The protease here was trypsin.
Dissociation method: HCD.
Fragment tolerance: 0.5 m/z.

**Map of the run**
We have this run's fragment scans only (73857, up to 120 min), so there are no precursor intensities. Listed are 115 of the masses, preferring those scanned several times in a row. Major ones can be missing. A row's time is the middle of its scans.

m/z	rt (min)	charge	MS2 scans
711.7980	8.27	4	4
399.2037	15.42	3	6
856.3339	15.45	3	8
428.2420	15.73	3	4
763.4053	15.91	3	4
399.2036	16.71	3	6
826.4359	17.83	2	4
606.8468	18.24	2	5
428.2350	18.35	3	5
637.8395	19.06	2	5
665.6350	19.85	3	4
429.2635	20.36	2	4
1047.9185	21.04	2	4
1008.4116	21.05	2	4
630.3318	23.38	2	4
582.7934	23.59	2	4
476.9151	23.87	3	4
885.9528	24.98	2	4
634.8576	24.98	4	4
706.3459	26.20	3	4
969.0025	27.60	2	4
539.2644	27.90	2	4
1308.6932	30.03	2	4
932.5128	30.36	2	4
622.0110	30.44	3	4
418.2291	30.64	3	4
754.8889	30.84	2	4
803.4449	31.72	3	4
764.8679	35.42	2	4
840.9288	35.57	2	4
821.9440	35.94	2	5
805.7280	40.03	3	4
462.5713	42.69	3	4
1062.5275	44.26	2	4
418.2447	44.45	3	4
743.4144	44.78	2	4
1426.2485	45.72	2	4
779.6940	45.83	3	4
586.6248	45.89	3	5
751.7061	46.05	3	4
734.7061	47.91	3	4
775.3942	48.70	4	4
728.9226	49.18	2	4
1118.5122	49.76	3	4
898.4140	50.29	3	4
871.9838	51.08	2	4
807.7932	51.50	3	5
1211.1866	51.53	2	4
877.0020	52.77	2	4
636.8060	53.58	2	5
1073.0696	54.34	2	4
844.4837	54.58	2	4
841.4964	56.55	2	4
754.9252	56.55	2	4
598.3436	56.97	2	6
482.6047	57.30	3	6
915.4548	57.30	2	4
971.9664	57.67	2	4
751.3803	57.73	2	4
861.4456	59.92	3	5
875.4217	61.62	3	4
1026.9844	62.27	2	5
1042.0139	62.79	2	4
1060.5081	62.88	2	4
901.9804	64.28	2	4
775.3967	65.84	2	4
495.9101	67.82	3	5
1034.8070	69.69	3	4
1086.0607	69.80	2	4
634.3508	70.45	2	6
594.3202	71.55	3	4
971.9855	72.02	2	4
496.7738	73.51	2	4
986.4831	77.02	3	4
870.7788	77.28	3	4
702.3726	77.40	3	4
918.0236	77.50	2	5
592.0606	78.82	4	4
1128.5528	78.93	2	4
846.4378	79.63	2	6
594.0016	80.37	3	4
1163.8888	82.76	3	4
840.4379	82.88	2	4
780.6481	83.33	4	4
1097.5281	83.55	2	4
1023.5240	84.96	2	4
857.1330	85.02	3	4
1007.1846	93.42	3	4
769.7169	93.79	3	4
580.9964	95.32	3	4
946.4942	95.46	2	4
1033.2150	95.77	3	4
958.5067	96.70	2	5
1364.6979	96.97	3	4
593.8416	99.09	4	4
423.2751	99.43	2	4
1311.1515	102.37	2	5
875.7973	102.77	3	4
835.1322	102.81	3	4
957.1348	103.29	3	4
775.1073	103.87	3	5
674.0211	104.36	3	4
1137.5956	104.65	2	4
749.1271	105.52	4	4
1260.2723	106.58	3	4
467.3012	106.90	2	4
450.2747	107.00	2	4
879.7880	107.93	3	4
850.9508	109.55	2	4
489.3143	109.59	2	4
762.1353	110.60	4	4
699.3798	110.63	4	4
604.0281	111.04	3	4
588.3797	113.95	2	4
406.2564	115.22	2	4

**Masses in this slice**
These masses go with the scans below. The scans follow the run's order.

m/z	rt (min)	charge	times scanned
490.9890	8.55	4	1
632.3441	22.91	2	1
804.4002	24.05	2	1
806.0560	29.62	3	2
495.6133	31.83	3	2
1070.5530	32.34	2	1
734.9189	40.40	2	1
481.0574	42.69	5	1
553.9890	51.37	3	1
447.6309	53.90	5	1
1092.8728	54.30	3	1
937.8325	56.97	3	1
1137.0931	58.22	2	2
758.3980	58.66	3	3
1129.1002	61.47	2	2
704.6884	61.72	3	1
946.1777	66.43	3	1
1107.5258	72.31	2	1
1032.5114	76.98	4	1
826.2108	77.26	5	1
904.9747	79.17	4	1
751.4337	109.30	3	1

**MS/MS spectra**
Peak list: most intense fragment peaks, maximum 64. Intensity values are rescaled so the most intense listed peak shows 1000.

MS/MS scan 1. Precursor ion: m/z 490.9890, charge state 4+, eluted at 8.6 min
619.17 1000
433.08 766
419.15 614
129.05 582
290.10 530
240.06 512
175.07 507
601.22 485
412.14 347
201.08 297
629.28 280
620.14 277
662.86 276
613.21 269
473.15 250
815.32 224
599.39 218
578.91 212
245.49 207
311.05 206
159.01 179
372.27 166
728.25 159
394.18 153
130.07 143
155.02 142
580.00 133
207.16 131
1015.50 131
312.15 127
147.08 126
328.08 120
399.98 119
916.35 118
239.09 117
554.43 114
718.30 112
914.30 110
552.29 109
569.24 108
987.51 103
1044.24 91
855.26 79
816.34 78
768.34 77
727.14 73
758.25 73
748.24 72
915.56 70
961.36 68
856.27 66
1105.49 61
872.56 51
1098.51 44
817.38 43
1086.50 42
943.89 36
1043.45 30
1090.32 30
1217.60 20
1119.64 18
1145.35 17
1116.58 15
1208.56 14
Peak annotations:
y1 +R	175.07
y2 +D	290.10
y3 +E	419.15
y4^2 +A	245.49
y5 +E	619.17
y6 +V	718.30
y9 +DGA	961.36
y15^3	569.24
b2^2 +QQ	129.05
b3 +A	328.08
b6^2 +TWK	372.27
b7 +E	872.56
y4-NH3	473.15
b2-H2O	239.09
b2-NH3	240.06
b3-NH3	311.05
b4-NH3	412.14
b7-NH3	855.26
b9-NH3	1098.51
b11-H2O^2	613.21
b12-H2O^2	662.86
imm. W	159.01
y5+i	620.14
Leading candidate: QQATWKEKDGAVEAEDR
Chance of being right: 99%

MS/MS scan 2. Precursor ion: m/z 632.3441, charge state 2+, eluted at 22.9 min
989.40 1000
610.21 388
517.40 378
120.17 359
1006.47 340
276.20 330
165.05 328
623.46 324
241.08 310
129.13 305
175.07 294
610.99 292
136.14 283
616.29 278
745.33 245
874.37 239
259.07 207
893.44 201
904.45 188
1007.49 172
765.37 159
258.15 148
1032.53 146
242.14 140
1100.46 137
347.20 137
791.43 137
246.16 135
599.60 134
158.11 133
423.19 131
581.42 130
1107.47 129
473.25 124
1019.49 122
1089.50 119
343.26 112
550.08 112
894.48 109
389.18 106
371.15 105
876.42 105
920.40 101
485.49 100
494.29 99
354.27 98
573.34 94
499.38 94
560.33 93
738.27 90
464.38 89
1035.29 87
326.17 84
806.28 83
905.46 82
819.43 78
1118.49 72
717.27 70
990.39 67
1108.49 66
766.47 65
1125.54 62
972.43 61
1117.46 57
Peak annotations:
y1 +R	175.07
y4 +LQG	473.25
y6 +EY	765.37
y7 +Q	893.44
y8 +L	1006.47
b2 +TR	258.15
b3 +L	371.15
b4 +Q	499.38
b6 +EY	791.43
b7 +L	904.45
b8 +Q	1032.53
b9 +G	1089.50
y1-NH3	158.11
y7-NH3	876.42
b2-NH3	241.08
b3-NH3	354.27
a3	343.26
precursor-H2O^2	623.46
imm. Y	136.14
y6+i	766.47
y7+i	894.48
b7+i	905.46
y8+i	1007.49
Leading candidate: TRLQEYLQGR
Chance of being right: 99%

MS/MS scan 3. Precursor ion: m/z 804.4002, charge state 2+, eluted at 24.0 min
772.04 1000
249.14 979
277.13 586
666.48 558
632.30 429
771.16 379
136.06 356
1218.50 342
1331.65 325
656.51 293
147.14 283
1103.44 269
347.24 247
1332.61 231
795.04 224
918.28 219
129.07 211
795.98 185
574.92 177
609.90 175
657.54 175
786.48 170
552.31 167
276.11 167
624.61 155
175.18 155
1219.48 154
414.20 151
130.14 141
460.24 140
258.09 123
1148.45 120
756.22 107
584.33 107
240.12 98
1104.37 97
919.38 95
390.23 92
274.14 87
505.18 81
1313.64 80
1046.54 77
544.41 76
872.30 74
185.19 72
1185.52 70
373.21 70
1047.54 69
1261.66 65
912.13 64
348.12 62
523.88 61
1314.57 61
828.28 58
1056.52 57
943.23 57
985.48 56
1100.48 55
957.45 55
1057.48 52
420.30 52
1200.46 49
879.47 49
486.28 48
Peak annotations:
y1 +K	147.14
y2 +E	276.11
y3 +A	347.24
y4 +I	460.24
y8	918.28
y9 +K	1046.54
y9^2	523.88
y10 +G	1103.44
y10^2	552.31
y11 +D	1218.50
y11^2	609.90
y12 +L	1331.65
y12^2	666.48
b2 +YI	277.13
b3 +L	390.23
b4 +D	505.18
b10	1148.45
b10^2	574.92
b11 +I	1261.66
b12 +A	1332.61
y1-H2O	129.07
y2-H2O	258.09
y11-H2O	1200.46
y12-H2O	1313.64
b3-NH3	373.21
a2	249.14
y10+i	1104.37
y11+i	1219.48
Leading candidate: YILDGKDNNDIAEK
Chance of being right: 99%

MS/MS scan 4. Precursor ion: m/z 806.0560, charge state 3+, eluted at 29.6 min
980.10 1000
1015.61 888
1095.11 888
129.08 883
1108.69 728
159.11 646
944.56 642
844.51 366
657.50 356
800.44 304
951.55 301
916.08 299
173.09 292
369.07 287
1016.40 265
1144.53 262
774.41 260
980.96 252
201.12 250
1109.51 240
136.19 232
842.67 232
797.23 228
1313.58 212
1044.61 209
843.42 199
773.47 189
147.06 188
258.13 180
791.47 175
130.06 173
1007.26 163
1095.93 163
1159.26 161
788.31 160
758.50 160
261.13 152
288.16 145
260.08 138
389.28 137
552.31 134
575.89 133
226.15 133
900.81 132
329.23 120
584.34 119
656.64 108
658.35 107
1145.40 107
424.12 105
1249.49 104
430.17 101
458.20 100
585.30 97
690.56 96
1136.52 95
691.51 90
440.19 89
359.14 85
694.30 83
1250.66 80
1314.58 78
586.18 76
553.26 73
Peak annotations:
y1 +K	147.06
y3 +NK	389.28
y4 +Y	552.31
y6 +YQ	843.42
y14^2	844.51
y15^2 +L	900.81
y16^2 +S	944.56
y17^2 +A	980.10
y18^2 +A	1015.61
y19^2 +W	1108.69
y20^2 +T	1159.26
b2 +VT	201.12
b4 +WA	458.20
b11	1144.53
b13^2 +EN	694.30
y1-H2O	129.08
y2-NH3	258.13
b4-H2O	440.19
a2	173.09
a3	359.14
y12^2 or a8	758.50
precursor-H2O^3	800.44
imm. Y	136.19
imm. W	159.11
b11+i	1145.40
Leading candidate: VTWAASLGDRSENADYQYNKK
Chance of being right: 90%

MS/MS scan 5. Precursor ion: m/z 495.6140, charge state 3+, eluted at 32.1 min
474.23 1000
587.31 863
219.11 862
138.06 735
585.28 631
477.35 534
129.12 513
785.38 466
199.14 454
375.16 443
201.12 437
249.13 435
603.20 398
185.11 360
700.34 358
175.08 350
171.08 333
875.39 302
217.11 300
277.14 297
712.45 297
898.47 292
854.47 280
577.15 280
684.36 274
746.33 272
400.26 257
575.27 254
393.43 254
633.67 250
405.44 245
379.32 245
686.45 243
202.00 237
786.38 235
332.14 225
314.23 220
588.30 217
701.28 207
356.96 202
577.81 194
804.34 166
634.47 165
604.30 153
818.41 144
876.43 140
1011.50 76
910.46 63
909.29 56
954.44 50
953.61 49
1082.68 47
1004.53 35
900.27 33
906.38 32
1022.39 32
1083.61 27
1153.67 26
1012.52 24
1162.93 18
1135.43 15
Peak annotations:
y1 +R	175.08
y4 +APG	400.26
y6 +GK	585.28
y7 +V	684.36
y9 +GL	854.47
y10 +V	953.61
y10^2	477.35
y11 +E	1082.68
y12 +A	1153.67
y12^2	577.15
y13^2 +L	633.67
b2 +AM[Oxidation]	219.11
b3 +L	332.14
a4	375.16
y11+i	1083.61
Leading candidate: AM[Oxidation]LAEVGLVGKAPGR
Chance of being right: 99%

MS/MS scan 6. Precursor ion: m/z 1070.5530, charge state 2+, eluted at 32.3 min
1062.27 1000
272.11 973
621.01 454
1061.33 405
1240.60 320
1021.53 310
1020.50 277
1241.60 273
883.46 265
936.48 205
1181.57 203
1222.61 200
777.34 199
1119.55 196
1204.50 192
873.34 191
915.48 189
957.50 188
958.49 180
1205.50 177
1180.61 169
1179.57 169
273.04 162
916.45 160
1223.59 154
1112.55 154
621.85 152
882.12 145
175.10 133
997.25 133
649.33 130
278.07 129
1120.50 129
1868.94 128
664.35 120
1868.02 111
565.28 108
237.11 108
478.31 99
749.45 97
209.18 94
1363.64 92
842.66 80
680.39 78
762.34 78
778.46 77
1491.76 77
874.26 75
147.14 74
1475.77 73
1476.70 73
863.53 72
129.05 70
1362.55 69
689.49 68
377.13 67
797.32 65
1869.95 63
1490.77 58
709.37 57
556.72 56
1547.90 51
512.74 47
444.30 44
Peak annotations:
y1 +K	147.14
y2 +M	278.07
y3 +V	377.13
y4 +T	478.31
y6 +GN	649.33
y7 +L	762.34
y8 +T	863.53
y11 +GQA	1119.55
y14 +AGD	1362.55
y15 +I	1475.77
y19	1868.02
b2 +RN[Deamidated]	272.11
b5 +GHV	565.28
b6 +V	664.35
b7 +I	777.34
b10 +AGD	1020.50
b14^2	689.49
b15 +L	1490.77
b16 +G	1547.90
b18^2 +NT	882.12
b14-H2O^2	680.39
a7	749.45
precursor-H2O^2	1061.33
b7+i	778.46
y11+i	1120.50
y15+i	1476.70
y19+i	1868.94
Leading candidate: RN[Deamidated]GHVVIAGDGQATLGNTVMK with an M+1 precursor
Chance of being right: 90%

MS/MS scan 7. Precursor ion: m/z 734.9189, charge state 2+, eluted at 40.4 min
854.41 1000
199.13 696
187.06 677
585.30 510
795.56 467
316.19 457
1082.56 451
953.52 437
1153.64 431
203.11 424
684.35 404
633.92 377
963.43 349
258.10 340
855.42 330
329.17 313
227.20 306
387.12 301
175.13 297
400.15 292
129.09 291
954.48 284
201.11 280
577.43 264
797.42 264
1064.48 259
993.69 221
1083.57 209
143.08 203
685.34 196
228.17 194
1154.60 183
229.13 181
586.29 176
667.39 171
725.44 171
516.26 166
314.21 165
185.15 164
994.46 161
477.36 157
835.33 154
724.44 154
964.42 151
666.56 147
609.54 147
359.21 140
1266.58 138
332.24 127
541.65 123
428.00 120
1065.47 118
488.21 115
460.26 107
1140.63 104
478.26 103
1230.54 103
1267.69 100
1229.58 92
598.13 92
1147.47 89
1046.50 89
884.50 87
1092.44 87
Relative to scan 5, the neutral mass is about 16.00 Da lighter. Shared peaks include scan 5's y7, y9, y10, y10^2, y11, y12, y12^2 and y13^2. Shifted by that mass: scan 5's b2 to 203.11, b3 to 316.19.
Peak annotations:
y3 +PGR	329.17
y4 +A	400.15
y6 +GK	585.30
y7 +V	684.35
y8 +L	797.42
y9 +G	854.41
y9^2	428.00
y10 +V	953.52
y10^2	477.36
y11 +E	1082.56
y12 +A	1153.64
y12^2	577.43
y13^2 +L	633.92
b2 +AM	203.11
b3 +L	316.19
b4 +A	387.12
b5 +E	516.26
b9	884.50
b12 +GKA	1140.63
a4	359.21
a5	488.21
y1 or a2	175.13
y13 or a14	1266.58
y6+i	586.29
y7+i	685.34
y9+i	855.42
y10+i	954.48
y11+i	1083.57
y12+i	1154.60
Leading candidate: AMLAEVGLVGKAPGR
Chance of being right: 99%

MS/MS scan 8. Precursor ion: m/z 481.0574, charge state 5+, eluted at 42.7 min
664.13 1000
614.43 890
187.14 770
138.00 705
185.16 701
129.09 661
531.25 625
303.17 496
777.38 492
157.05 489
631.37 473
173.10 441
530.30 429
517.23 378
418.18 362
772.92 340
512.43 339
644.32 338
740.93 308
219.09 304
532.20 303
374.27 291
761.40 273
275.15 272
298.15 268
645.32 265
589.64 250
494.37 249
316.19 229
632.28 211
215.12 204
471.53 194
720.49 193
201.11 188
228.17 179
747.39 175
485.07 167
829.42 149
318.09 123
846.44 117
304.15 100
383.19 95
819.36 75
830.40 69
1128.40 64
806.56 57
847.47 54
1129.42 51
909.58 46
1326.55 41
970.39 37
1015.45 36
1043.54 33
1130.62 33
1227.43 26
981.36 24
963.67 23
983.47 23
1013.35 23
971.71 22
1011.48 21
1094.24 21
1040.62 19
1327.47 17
Peak annotations:
y2 +KK	275.15
y2^2	138.00
y3 +V	374.27
y5 +GV	530.30
y6 +T	631.37
y6^2	316.19
y10	1043.54
y20^3	777.38
b2 +AM[Oxidation]	219.09
b3 +V	318.09
b13^2	772.92
b14^2 +I	829.42
y1-H2O	129.09
b2-H2O	201.11
Leading candidate: AM[Oxidation]VVDQFREHEGEIITGVVKK
Chance of being right: 99%

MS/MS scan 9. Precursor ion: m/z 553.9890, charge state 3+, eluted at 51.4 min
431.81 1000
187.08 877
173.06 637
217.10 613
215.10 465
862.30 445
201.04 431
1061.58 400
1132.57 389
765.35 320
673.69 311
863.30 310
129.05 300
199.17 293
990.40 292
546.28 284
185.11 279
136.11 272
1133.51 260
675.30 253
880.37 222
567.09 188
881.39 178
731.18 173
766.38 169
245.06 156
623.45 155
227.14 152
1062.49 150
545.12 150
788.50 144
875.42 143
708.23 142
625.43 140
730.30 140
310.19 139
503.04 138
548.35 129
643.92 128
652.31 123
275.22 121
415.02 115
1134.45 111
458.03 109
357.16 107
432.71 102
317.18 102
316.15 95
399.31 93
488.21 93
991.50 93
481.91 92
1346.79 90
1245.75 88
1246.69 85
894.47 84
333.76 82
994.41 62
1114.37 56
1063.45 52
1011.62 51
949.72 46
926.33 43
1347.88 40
Peak annotations:
y3 +AGK	275.22
y6^2 +SFR[Deamidated]	333.76
y8 +VP	862.30
y8^2	431.81
y9 +K	990.40
y10 +A	1061.58
y11 +A	1132.57
y11^2	567.09
b10	994.41
y4-NH3	415.02
y11-H2O	1114.37
b7-H2O	652.31
a2	215.10
a3	316.15
y8+i	863.30
y9+i	991.50
y10+i	1062.49
y11+i	1133.51
Leading candidate: EITIAAAKVPSFR[Deamidated]AGK
Chance of being right: 85%

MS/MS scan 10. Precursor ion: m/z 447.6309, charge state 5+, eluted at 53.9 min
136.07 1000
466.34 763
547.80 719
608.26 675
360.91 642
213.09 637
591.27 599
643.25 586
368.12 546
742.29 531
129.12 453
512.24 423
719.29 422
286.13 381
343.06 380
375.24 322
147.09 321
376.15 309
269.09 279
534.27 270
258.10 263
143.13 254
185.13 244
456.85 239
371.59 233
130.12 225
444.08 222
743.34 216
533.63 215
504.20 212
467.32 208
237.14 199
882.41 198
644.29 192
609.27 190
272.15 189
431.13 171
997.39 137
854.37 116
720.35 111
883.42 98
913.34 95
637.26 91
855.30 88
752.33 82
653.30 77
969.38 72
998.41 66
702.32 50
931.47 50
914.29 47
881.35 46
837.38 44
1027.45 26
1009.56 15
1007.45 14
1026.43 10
Peak annotations:
y1 +K	147.09
y3 +VE	375.24
y4 +H	512.24
y5 +M	643.25
y6 +V	742.29
y6^2	371.59
y8^2 +GL	456.85
y9 +D	1027.45
b2 +RD	272.15
b3 +A	343.06
b5 +TF	591.27
b6 +K	719.29
b8 +PD	931.47
b8^2	466.34
b9^2 +Y	547.80
y2-H2O	258.10
y7-H2O	837.38
b6-NH3	702.32
b8-H2O	913.34
a1 or y1-H2O	129.12
imm. Y	136.07
y5+i	644.29
b6+i	720.35
y6+i	743.34
Leading candidate: RDATFKPDYLDGLVMHVEK
Chance of being right: 99%

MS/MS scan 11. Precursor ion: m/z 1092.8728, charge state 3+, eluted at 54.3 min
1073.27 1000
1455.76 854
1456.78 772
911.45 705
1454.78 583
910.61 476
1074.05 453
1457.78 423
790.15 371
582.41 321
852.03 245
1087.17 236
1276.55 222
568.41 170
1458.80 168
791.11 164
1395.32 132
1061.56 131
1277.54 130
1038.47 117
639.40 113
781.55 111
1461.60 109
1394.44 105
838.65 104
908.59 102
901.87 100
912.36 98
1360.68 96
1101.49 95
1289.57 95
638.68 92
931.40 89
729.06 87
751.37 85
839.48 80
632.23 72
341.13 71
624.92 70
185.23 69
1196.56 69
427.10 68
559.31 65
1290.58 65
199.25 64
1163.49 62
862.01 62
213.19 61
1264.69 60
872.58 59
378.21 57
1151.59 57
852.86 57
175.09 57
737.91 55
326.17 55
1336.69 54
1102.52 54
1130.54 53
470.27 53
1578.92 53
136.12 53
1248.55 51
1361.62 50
Peak annotations:
y4	378.21
y9	931.40
y11 +GI	1101.49
y13 +ST	1289.57
y14 +A	1360.68
y15 +T	1461.60
y18^2 +LDL	901.87
y22^3	751.37
b10	1163.49
b10^2	582.41
b11 +L	1276.55
b11^2	638.68
b13^2 +PT	737.91
b15^2 +LD	852.03
b15^3	568.41
b16^2 +L	908.59
a11	1248.55
b13-H2O^2 or y7	729.06
b19^2 or b30-H2O^3	1038.47
precursor-H2O^3	1087.17
imm. Y	136.12
y11+i	1102.52
b11+i	1277.54
y13+i	1290.58
y14+i	1361.62
Leading candidate: EQIRQAQDGHLPTLDLTASTGISDTSYSGSK
Chance of being right: 90%

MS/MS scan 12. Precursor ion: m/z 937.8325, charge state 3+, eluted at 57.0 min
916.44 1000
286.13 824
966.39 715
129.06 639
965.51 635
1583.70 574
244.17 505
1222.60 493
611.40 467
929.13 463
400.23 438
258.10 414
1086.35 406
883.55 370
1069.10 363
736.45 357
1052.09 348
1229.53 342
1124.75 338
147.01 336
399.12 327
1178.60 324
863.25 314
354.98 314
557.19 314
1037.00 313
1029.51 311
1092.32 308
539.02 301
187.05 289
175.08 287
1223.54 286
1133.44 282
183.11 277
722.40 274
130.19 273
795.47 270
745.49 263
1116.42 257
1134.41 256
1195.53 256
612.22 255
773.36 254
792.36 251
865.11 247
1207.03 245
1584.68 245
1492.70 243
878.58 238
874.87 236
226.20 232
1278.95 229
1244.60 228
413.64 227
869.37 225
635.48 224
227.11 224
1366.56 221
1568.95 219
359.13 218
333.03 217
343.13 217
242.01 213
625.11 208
Peak annotations:
y1 +K	147.01
y2 +P	244.17
y6	611.40
y9 +PEK	965.51
y11 +EQ	1222.60
y17^2	863.25
y21^2	1069.10
y22^2 +K	1133.44
y23^2 +F	1207.03
b2 +VW	286.13
b3 +I	399.12
b14^2	745.49
b19^2	1037.00
y1-H2O	129.06
y2-H2O	226.20
y7-NH3	722.40
b14-H2O^2	736.45
a2	258.10
y11+i	1223.54
Leading candidate: VWIFKGEILGGM[Oxidation]AAVEQPEKPAAQPK with an M+1 precursor
Chance of being right: 40%
Lower-ranked matches: VWIFKGEILGGM[Oxidation]AAVEQ[Deamidated]PEKPAAQPK (20%); VWIFKGEILGGM[Oxidation]AAVEQPEKPAAQ[Deamidated]PK (15%)

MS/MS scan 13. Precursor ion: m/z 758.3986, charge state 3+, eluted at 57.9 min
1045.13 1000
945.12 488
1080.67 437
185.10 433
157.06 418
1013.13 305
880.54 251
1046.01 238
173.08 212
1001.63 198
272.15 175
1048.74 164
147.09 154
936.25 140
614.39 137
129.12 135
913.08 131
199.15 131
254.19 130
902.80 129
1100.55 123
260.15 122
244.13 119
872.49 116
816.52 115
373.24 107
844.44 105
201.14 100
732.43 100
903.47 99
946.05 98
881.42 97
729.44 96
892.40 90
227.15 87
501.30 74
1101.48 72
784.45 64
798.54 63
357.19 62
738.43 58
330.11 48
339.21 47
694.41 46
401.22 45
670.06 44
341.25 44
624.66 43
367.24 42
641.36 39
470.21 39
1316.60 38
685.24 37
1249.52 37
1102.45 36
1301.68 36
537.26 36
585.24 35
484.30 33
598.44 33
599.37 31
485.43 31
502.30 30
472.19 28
Peak annotations:
y1 +K	147.09
y2 +L	260.15
y3 +L	373.24
y4 +Q	501.30
y5 +I	614.39
y6 +D	729.44
y7 +D	844.44
y12^2	738.43
y13^2 +R	816.52
y14^2 +Q	880.54
y15^2 +E	945.12
y16^2 +L	1001.63
y17^2 +S	1045.13
y18^2 +A	1080.67
b2 +IA	185.10
b3 +S	272.15
b7	798.54
y1-H2O	129.12
y4-NH3	484.30
b3-H2O	254.19
b4-H2O	367.24
a2	157.06
a3	244.13
a4	357.19
y4+i	502.30
Leading candidate: IASLEQRVQM[Oxidation]QEDDIQLLK
Chance of being right: 99%

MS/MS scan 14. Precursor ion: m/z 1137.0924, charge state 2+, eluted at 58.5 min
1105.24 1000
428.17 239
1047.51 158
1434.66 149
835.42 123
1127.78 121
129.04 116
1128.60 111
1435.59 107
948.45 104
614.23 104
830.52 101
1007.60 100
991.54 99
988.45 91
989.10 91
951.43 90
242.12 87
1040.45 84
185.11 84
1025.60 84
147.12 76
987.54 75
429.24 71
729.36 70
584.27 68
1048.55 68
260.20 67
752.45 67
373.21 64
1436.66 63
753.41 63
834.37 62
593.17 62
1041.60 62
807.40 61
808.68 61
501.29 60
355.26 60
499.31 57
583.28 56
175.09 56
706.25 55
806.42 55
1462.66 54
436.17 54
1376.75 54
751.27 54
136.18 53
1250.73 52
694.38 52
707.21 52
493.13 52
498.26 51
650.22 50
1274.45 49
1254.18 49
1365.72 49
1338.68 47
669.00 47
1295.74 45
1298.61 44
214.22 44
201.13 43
Same neutral mass as scan 13, at another charge. Recurring here: that scan's b2, y1, y2, y3 and y4.
Peak annotations:
y1 +K	147.12
y2 +L	260.20
y3 +L	373.21
y4 +Q	501.29
y11	1376.75
b2 +IA	185.11
b9	1025.60
b14^2	830.52
b16^2 +IQ	951.43
y1-H2O	129.04
y2-H2O	242.12
y3-H2O	355.26
y5 or a6	614.23
b9-H2O or b17^2	1007.60
precursor-H2O^2	1127.78
Leading candidate: IASLEQRVQM[Oxidation]QEDDIQLLK
Chance of being right: 99%

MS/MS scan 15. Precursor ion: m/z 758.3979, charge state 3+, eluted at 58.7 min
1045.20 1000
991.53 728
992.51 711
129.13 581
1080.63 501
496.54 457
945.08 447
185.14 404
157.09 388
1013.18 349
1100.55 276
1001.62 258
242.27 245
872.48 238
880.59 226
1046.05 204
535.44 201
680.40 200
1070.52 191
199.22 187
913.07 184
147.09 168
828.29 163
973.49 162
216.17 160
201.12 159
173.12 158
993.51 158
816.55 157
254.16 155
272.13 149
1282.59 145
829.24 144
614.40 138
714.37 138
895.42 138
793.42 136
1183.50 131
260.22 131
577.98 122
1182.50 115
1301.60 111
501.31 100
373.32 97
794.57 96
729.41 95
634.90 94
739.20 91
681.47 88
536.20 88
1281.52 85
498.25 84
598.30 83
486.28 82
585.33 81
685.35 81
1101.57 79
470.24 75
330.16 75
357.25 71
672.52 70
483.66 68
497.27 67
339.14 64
Same neutral mass as scan 14, at another charge and at about the same time. The peaks in common include that scan's b2, y1, y2, y3 and y4.
Peak annotations:
y1 +K	147.09
y2 +L	260.22
y3 +L	373.32
y4 +Q	501.31
y5 +I	614.40
y6 +D	729.41
y8 +ED	973.49
y13^2	816.55
y14^2 +Q	880.59
y15^2 +E	945.08
y16^2 +L	1001.62
y17^2 +S	1045.20
y18^2 +A	1080.63
b2 +IA	185.14
b3 +S	272.13
y1-H2O	129.13
b3-H2O	254.16
b5-NH3	497.27
b10-H2O^2	577.98
b11-H2O	1282.59
a2	157.09
a4	357.25
a5	486.28
Leading candidate: IASLEQRVQM[Oxidation]QEDDIQLLK
Chance of being right: 99%

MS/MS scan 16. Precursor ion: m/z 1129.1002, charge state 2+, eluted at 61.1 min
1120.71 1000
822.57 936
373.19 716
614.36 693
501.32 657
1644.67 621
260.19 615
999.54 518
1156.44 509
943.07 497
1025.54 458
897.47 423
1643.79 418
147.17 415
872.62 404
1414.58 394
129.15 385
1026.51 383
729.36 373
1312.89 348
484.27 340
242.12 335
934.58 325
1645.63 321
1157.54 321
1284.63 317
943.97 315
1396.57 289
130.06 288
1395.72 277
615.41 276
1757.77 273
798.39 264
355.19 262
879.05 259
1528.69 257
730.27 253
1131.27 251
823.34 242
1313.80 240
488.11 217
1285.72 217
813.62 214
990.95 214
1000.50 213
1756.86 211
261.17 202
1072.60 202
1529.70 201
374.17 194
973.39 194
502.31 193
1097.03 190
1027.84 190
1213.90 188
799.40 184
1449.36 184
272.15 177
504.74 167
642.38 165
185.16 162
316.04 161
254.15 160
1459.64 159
Relative to scan 14, this peptide measures about 15.98 Da lighter. The peaks in common include scan 14's b2, b9, y1, y2, y3 and y4. Shifted by that mass, divided by the ion's charge: that scan's b14^2 to 822.57, b16^2 to 943.07.
Peak annotations:
y1 +K	147.17
y2 +L	260.19
y3 +L	373.19
y4 +Q	501.32
y5 +I	614.36
y6 +D	729.36
y8 +ED	973.39
y12	1459.64
y14^2 +QR	872.62
y18^2	1072.60
b2 +IA	185.16
b3 +S	272.15
b6 +LEQ	642.38
b7 +R	798.39
b8 +V	897.47
b9 +Q	1025.54
b10 +M	1156.44
b11 +Q	1284.63
b13 +ED	1528.69
b14 +D	1643.79
b14^2	822.57
b15 +I	1756.86
b15^2	879.05
b16^2 +Q	943.07
b17^2 +L	999.54
y1-H2O	129.15
y2-H2O	242.12
y3-H2O	355.19
y4-NH3	484.27
b3-H2O	254.15
b12-H2O	1395.72
b12-NH3	1396.57
y3+i	374.17
y4+i	502.31
y5+i	615.41
b10+i	1157.54
b11+i	1285.72
b13+i	1529.70
b15+i	1757.77
Leading candidate: IASLEQRVQMQEDDIQLLK
Chance of being right: 99%

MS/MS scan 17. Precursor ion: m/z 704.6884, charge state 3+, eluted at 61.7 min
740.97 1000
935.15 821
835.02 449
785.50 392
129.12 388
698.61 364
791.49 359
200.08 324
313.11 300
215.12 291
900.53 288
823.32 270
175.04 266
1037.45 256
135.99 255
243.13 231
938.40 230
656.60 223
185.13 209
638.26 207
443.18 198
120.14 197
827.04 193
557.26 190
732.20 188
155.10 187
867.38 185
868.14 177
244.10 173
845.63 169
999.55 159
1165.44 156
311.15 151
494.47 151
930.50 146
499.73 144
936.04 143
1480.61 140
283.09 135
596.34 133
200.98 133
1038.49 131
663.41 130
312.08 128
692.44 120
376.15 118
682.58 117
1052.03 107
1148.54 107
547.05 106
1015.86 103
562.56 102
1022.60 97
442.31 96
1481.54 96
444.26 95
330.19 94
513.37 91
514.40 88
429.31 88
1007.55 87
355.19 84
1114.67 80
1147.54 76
Peak annotations:
y1 +R	175.04
y3 +NS	376.15
y5 +FD	638.26
y7 +GK	823.32
y8 +D	938.40
y9 +V	1037.45
y10 +Q	1165.44
y12^2 +AF	692.44
y13 +P	1480.61
y13^2	740.97
y13^3	494.47
y14^2 +T	791.49
y15^2 +A	827.04
y16^2 +F	900.53
b2 +QA	200.08
b3 +I	313.11
y10-H2O	1147.54
b4-NH3	443.18
precursor-H2O^3	698.61
imm. F	120.14
y9+i	1038.49
y13+i	1481.54
Leading candidate: QAIFATPAFQVDGKFDNSR
Chance of being right: 99%

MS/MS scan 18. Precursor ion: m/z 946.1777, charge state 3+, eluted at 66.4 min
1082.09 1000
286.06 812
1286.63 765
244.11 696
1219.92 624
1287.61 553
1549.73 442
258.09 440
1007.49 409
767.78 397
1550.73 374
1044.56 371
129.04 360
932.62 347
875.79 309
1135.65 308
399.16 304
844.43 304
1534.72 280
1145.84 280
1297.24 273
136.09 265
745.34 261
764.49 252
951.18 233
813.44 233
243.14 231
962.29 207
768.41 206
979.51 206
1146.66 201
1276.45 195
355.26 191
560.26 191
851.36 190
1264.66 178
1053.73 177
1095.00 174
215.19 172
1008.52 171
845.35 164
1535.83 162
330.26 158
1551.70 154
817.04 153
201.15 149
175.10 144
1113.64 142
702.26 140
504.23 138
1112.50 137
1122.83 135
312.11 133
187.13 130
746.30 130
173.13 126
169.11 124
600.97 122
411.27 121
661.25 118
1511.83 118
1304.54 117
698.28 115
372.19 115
Peak annotations:
y2 +PK	244.11
y3 +Q	372.19
y9	1007.49
y9^2	504.23
y10 +Q	1135.65
y11 +E	1264.66
y17^2	875.79
y18^2 +L	932.62
y20^2 +EI	1053.73
y21^2 +G	1082.09
y23^2 +FK	1219.92
y23^3	813.44
y24^2 +I	1276.45
b2 +VW	286.06
b3 +I	399.16
b11^2	600.97
b20^2	1113.64
b24^2	1297.24
y1-H2O	129.04
y20-H2O^2	1044.56
a2	258.09
y22^3 or y7-NH3	764.49
b16^2 or y24^3	851.36
y9+i	1008.52
Leading candidate: VWIFKGEILGGMAAVEQPEK[Acetyl]PAAQPK
Chance of being right: 30%

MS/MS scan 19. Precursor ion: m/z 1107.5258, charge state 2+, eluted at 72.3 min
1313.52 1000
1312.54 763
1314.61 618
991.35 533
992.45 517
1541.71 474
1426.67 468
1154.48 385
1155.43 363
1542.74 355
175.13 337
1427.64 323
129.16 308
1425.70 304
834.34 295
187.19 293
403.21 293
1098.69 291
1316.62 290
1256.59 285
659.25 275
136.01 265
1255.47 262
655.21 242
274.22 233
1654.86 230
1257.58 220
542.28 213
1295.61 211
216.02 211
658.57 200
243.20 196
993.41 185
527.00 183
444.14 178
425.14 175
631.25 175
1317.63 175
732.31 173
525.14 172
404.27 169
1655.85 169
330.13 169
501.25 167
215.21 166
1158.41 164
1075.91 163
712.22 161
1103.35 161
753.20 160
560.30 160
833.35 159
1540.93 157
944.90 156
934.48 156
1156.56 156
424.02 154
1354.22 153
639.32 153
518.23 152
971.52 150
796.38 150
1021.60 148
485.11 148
Peak annotations:
y1 +R	175.13
y2 +V	274.22
y3 +E	403.21
y4 +D	518.23
y5 +L	631.25
y6 +T	732.31
y7 +T	833.35
y8 +T	934.48
y9 +G	991.35
y10 +Y	1154.48
y11 +T	1255.47
y12 +G	1312.54
y13 +L	1425.70
y14 +D	1540.93
y4-NH3	501.25
y12-NH3	1295.61
precursor-H2O^2	1098.69
imm. Y	136.01
Leading candidate: NSSGNTLDLGTYGTTTLDEVR
Chance of being right: 99%

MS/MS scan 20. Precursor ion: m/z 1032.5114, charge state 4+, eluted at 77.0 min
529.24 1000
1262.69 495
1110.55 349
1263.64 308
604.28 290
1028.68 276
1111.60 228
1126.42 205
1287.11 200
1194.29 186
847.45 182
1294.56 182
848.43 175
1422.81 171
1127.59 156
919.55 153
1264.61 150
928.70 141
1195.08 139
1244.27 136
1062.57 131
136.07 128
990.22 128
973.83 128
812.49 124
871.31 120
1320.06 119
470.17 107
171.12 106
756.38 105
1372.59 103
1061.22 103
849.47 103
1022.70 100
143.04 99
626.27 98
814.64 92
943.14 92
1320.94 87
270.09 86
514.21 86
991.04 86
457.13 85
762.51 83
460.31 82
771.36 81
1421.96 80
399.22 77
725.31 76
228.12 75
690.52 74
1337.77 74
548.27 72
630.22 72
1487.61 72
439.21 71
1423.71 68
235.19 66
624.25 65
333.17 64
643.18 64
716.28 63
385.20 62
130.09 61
Peak annotations:
y4	460.31
y6 +AV	630.22
y10	1062.57
y12 +YF	1372.59
y14^2 +HN	812.49
y21^2	1194.29
y23^2 +SI	1294.56
b2 +AV	171.12
b3 +V	270.09
b4 +E	399.22
b5 +A	470.17
b14^2	771.36
b15^2 +S	814.64
b16^2 +I	871.31
b17^2 +D	928.70
b26^3	973.83
b27^3 +F	1022.70
b28^3 +D	1061.22
b10-NH3	1110.55
b12-H2O	1337.77
a2	143.04
imm. Y	136.07
b10-NH3+i	1111.60
Leading candidate: AVVEALKRYPEVNASIDGDDVVYHNYFDVSMAVSTPR
Chance of being right: 99%

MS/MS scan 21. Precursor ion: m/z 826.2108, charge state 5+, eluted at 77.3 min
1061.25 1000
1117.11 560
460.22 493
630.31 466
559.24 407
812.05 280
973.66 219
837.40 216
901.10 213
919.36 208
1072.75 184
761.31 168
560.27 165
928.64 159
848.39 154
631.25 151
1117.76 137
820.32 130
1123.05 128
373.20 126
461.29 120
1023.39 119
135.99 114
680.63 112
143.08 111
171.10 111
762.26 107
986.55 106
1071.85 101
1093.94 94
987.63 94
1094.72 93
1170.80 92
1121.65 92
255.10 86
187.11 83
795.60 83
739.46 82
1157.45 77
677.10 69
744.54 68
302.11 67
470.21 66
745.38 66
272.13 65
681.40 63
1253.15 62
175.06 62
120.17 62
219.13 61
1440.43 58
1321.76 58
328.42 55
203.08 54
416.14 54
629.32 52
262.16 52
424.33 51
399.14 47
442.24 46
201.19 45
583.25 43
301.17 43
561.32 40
The same neutral mass as scan 20, at another charge and at about the same time. Shared peaks include scan 20's b2, b4, b5, b17^2, b26^3, b28^3, y4 and y6.
Peak annotations:
y1 +R	175.06
y2 +P	272.13
y3 +T	373.20
y3^2	187.11
y4 +S	460.22
y5 +V	559.24
y6 +A	630.31
y7 +M	761.31
y8 +S	848.39
b2 +AV	171.10
b4 +VE	399.14
b5 +A	470.21
b6 +L	583.25
b11^2	629.32
b17^2	928.64
b20^2 +GDD	1071.85
b21^2 +V	1121.65
b26^3	973.66
b28^3 +FD	1061.25
b29^3 +V	1093.94
b30^3 +S	1123.05
y2-NH3	255.10
a2	143.08
imm. F	120.17
imm. Y	135.99
y4+i	461.29
y5+i	560.27
y6+i	631.25
y7+i	762.26
Leading candidate: AVVEALKRYPEVNASIDGDDVVYHNYFDVSMAVSTPR
Chance of being right: 99%

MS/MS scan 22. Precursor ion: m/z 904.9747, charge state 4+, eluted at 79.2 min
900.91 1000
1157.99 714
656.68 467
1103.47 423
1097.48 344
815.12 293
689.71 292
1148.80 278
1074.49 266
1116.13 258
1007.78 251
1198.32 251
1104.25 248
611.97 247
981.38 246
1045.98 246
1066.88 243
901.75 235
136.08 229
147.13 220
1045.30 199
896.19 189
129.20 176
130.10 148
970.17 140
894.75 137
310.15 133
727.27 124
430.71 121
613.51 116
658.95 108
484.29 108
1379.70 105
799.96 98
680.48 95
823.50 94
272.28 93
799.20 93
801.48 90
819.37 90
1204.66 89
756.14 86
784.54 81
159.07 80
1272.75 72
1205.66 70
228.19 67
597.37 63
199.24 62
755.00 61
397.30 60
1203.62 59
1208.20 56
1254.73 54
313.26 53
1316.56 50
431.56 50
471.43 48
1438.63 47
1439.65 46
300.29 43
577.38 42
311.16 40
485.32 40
Peak annotations:
y1 +K	147.13
y2 +Y	310.15
y3 +S	397.30
y3^2	199.24
y4 +S	484.29
y5 +L	597.37
y10^2	611.97
y12 +TD	1438.63
y24^2	1379.70
b7^2	430.71
b10 +PFV	1203.62
b11 +L	1316.56
b11^2	658.95
b16^3	613.51
b17^3 +E	656.68
b18^3 +V	689.71
b21^2 +ITD	1198.32
b21^3	799.20
b22^2 +L	1254.73
b26^3	1007.78
b27^3 +L	1045.30
b29^3 +SS	1103.47
b30^3 +Y	1157.99
y1-H2O	129.20
y10-H2O	1204.66
b29-H2O^3	1097.48
y18^2 or b28^3	1074.49
precursor-H2O^4	900.91
imm. Y	136.08
y4+i	485.32
y12+i	1439.65
Leading candidate: FVDRGERPFVLGPTHEEVITDLIRNELSSYK
Chance of being right: 99%

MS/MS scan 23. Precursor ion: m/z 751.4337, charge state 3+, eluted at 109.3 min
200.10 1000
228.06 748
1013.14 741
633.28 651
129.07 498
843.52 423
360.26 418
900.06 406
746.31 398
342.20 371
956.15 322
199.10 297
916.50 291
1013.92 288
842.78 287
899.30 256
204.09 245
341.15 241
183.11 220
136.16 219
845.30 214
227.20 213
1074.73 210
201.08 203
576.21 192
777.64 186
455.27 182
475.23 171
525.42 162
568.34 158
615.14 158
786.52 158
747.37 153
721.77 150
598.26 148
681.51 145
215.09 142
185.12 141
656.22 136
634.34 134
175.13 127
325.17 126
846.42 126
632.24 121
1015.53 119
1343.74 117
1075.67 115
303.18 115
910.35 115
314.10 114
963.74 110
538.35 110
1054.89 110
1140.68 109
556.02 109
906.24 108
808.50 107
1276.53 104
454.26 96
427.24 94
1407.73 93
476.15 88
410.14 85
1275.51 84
Peak annotations:
y2 +GK	204.09
y3 +V	303.18
y4 +G	360.26
y5 +N[Deamidated]	475.23
y6 +T	576.21
y7 +G	633.28
y8 +L	746.31
y9 +V	845.30
y10 +A	916.50
y14	1343.74
y15^2 +V	721.77
y16^2 +E	786.52
y19^2 +LLL	956.15
y20^2 +N	1013.14
b2 +NL	228.06
b4 +NL	455.27
b5 +L	568.34
b6 +L	681.51
b13	1407.73
y1-H2O	129.07
b3-NH3	325.17
a2	200.10
a3	314.10
a4	427.24
b3 or y4-H2O	342.20
y7+i	634.34
y8+i	747.37
y9+i	846.42
Leading candidate: NLNLLLEVGEKLAVLGTN[Deamidated]GVGK
Chance of being right: 99%

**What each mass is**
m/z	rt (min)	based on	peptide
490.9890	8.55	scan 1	QQATWKEKDGAVEAEDR
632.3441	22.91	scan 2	TRLQEYLQGR
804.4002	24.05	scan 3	YILDGKDNNDIAEK
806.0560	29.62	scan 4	VTWAASLGDRSENADYQYNKK
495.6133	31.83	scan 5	AM[Oxidation]LAEVGLVGKAPGR
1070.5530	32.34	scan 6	RN[Deamidated]GHVVIAGDGQATLGNTVMK with an M+1 precursor
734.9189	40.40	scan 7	AMLAEVGLVGKAPGR
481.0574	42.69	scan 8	AM[Oxidation]VVDQFREHEGEIITGVVKK
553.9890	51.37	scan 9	EITIAAAKVPSFR[Deamidated]AGK
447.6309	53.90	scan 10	RDATFKPDYLDGLVMHVEK
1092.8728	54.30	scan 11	EQIRQAQDGHLPTLDLTASTGISDTSYSGSK
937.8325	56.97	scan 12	VWIFKGEILGGM[Oxidation]AAVEQPEKPAAQPK with an M+1 precursor (only a guess)
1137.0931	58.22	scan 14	IASLEQRVQM[Oxidation]QEDDIQLLK
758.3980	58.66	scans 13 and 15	IASLEQRVQM[Oxidation]QEDDIQLLK
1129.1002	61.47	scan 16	IASLEQRVQMQEDDIQLLK
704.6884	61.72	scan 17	QAIFATPAFQVDGKFDNSR
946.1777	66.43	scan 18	VWIFKGEILGGMAAVEQPEK[Acetyl]PAAQPK (only a guess)
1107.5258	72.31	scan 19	NSSGNTLDLGTYGTTTLDEVR
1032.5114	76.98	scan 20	AVVEALKRYPEVNASIDGDDVVYHNYFDVSMAVSTPR
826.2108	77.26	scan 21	AVVEALKRYPEVNASIDGDDVVYHNYFDVSMAVSTPR
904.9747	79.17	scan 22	FVDRGERPFVLGPTHEEVITDLIRNELSSYK
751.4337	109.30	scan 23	NLNLLLEVGEKLAVLGTN[Deamidated]GVGK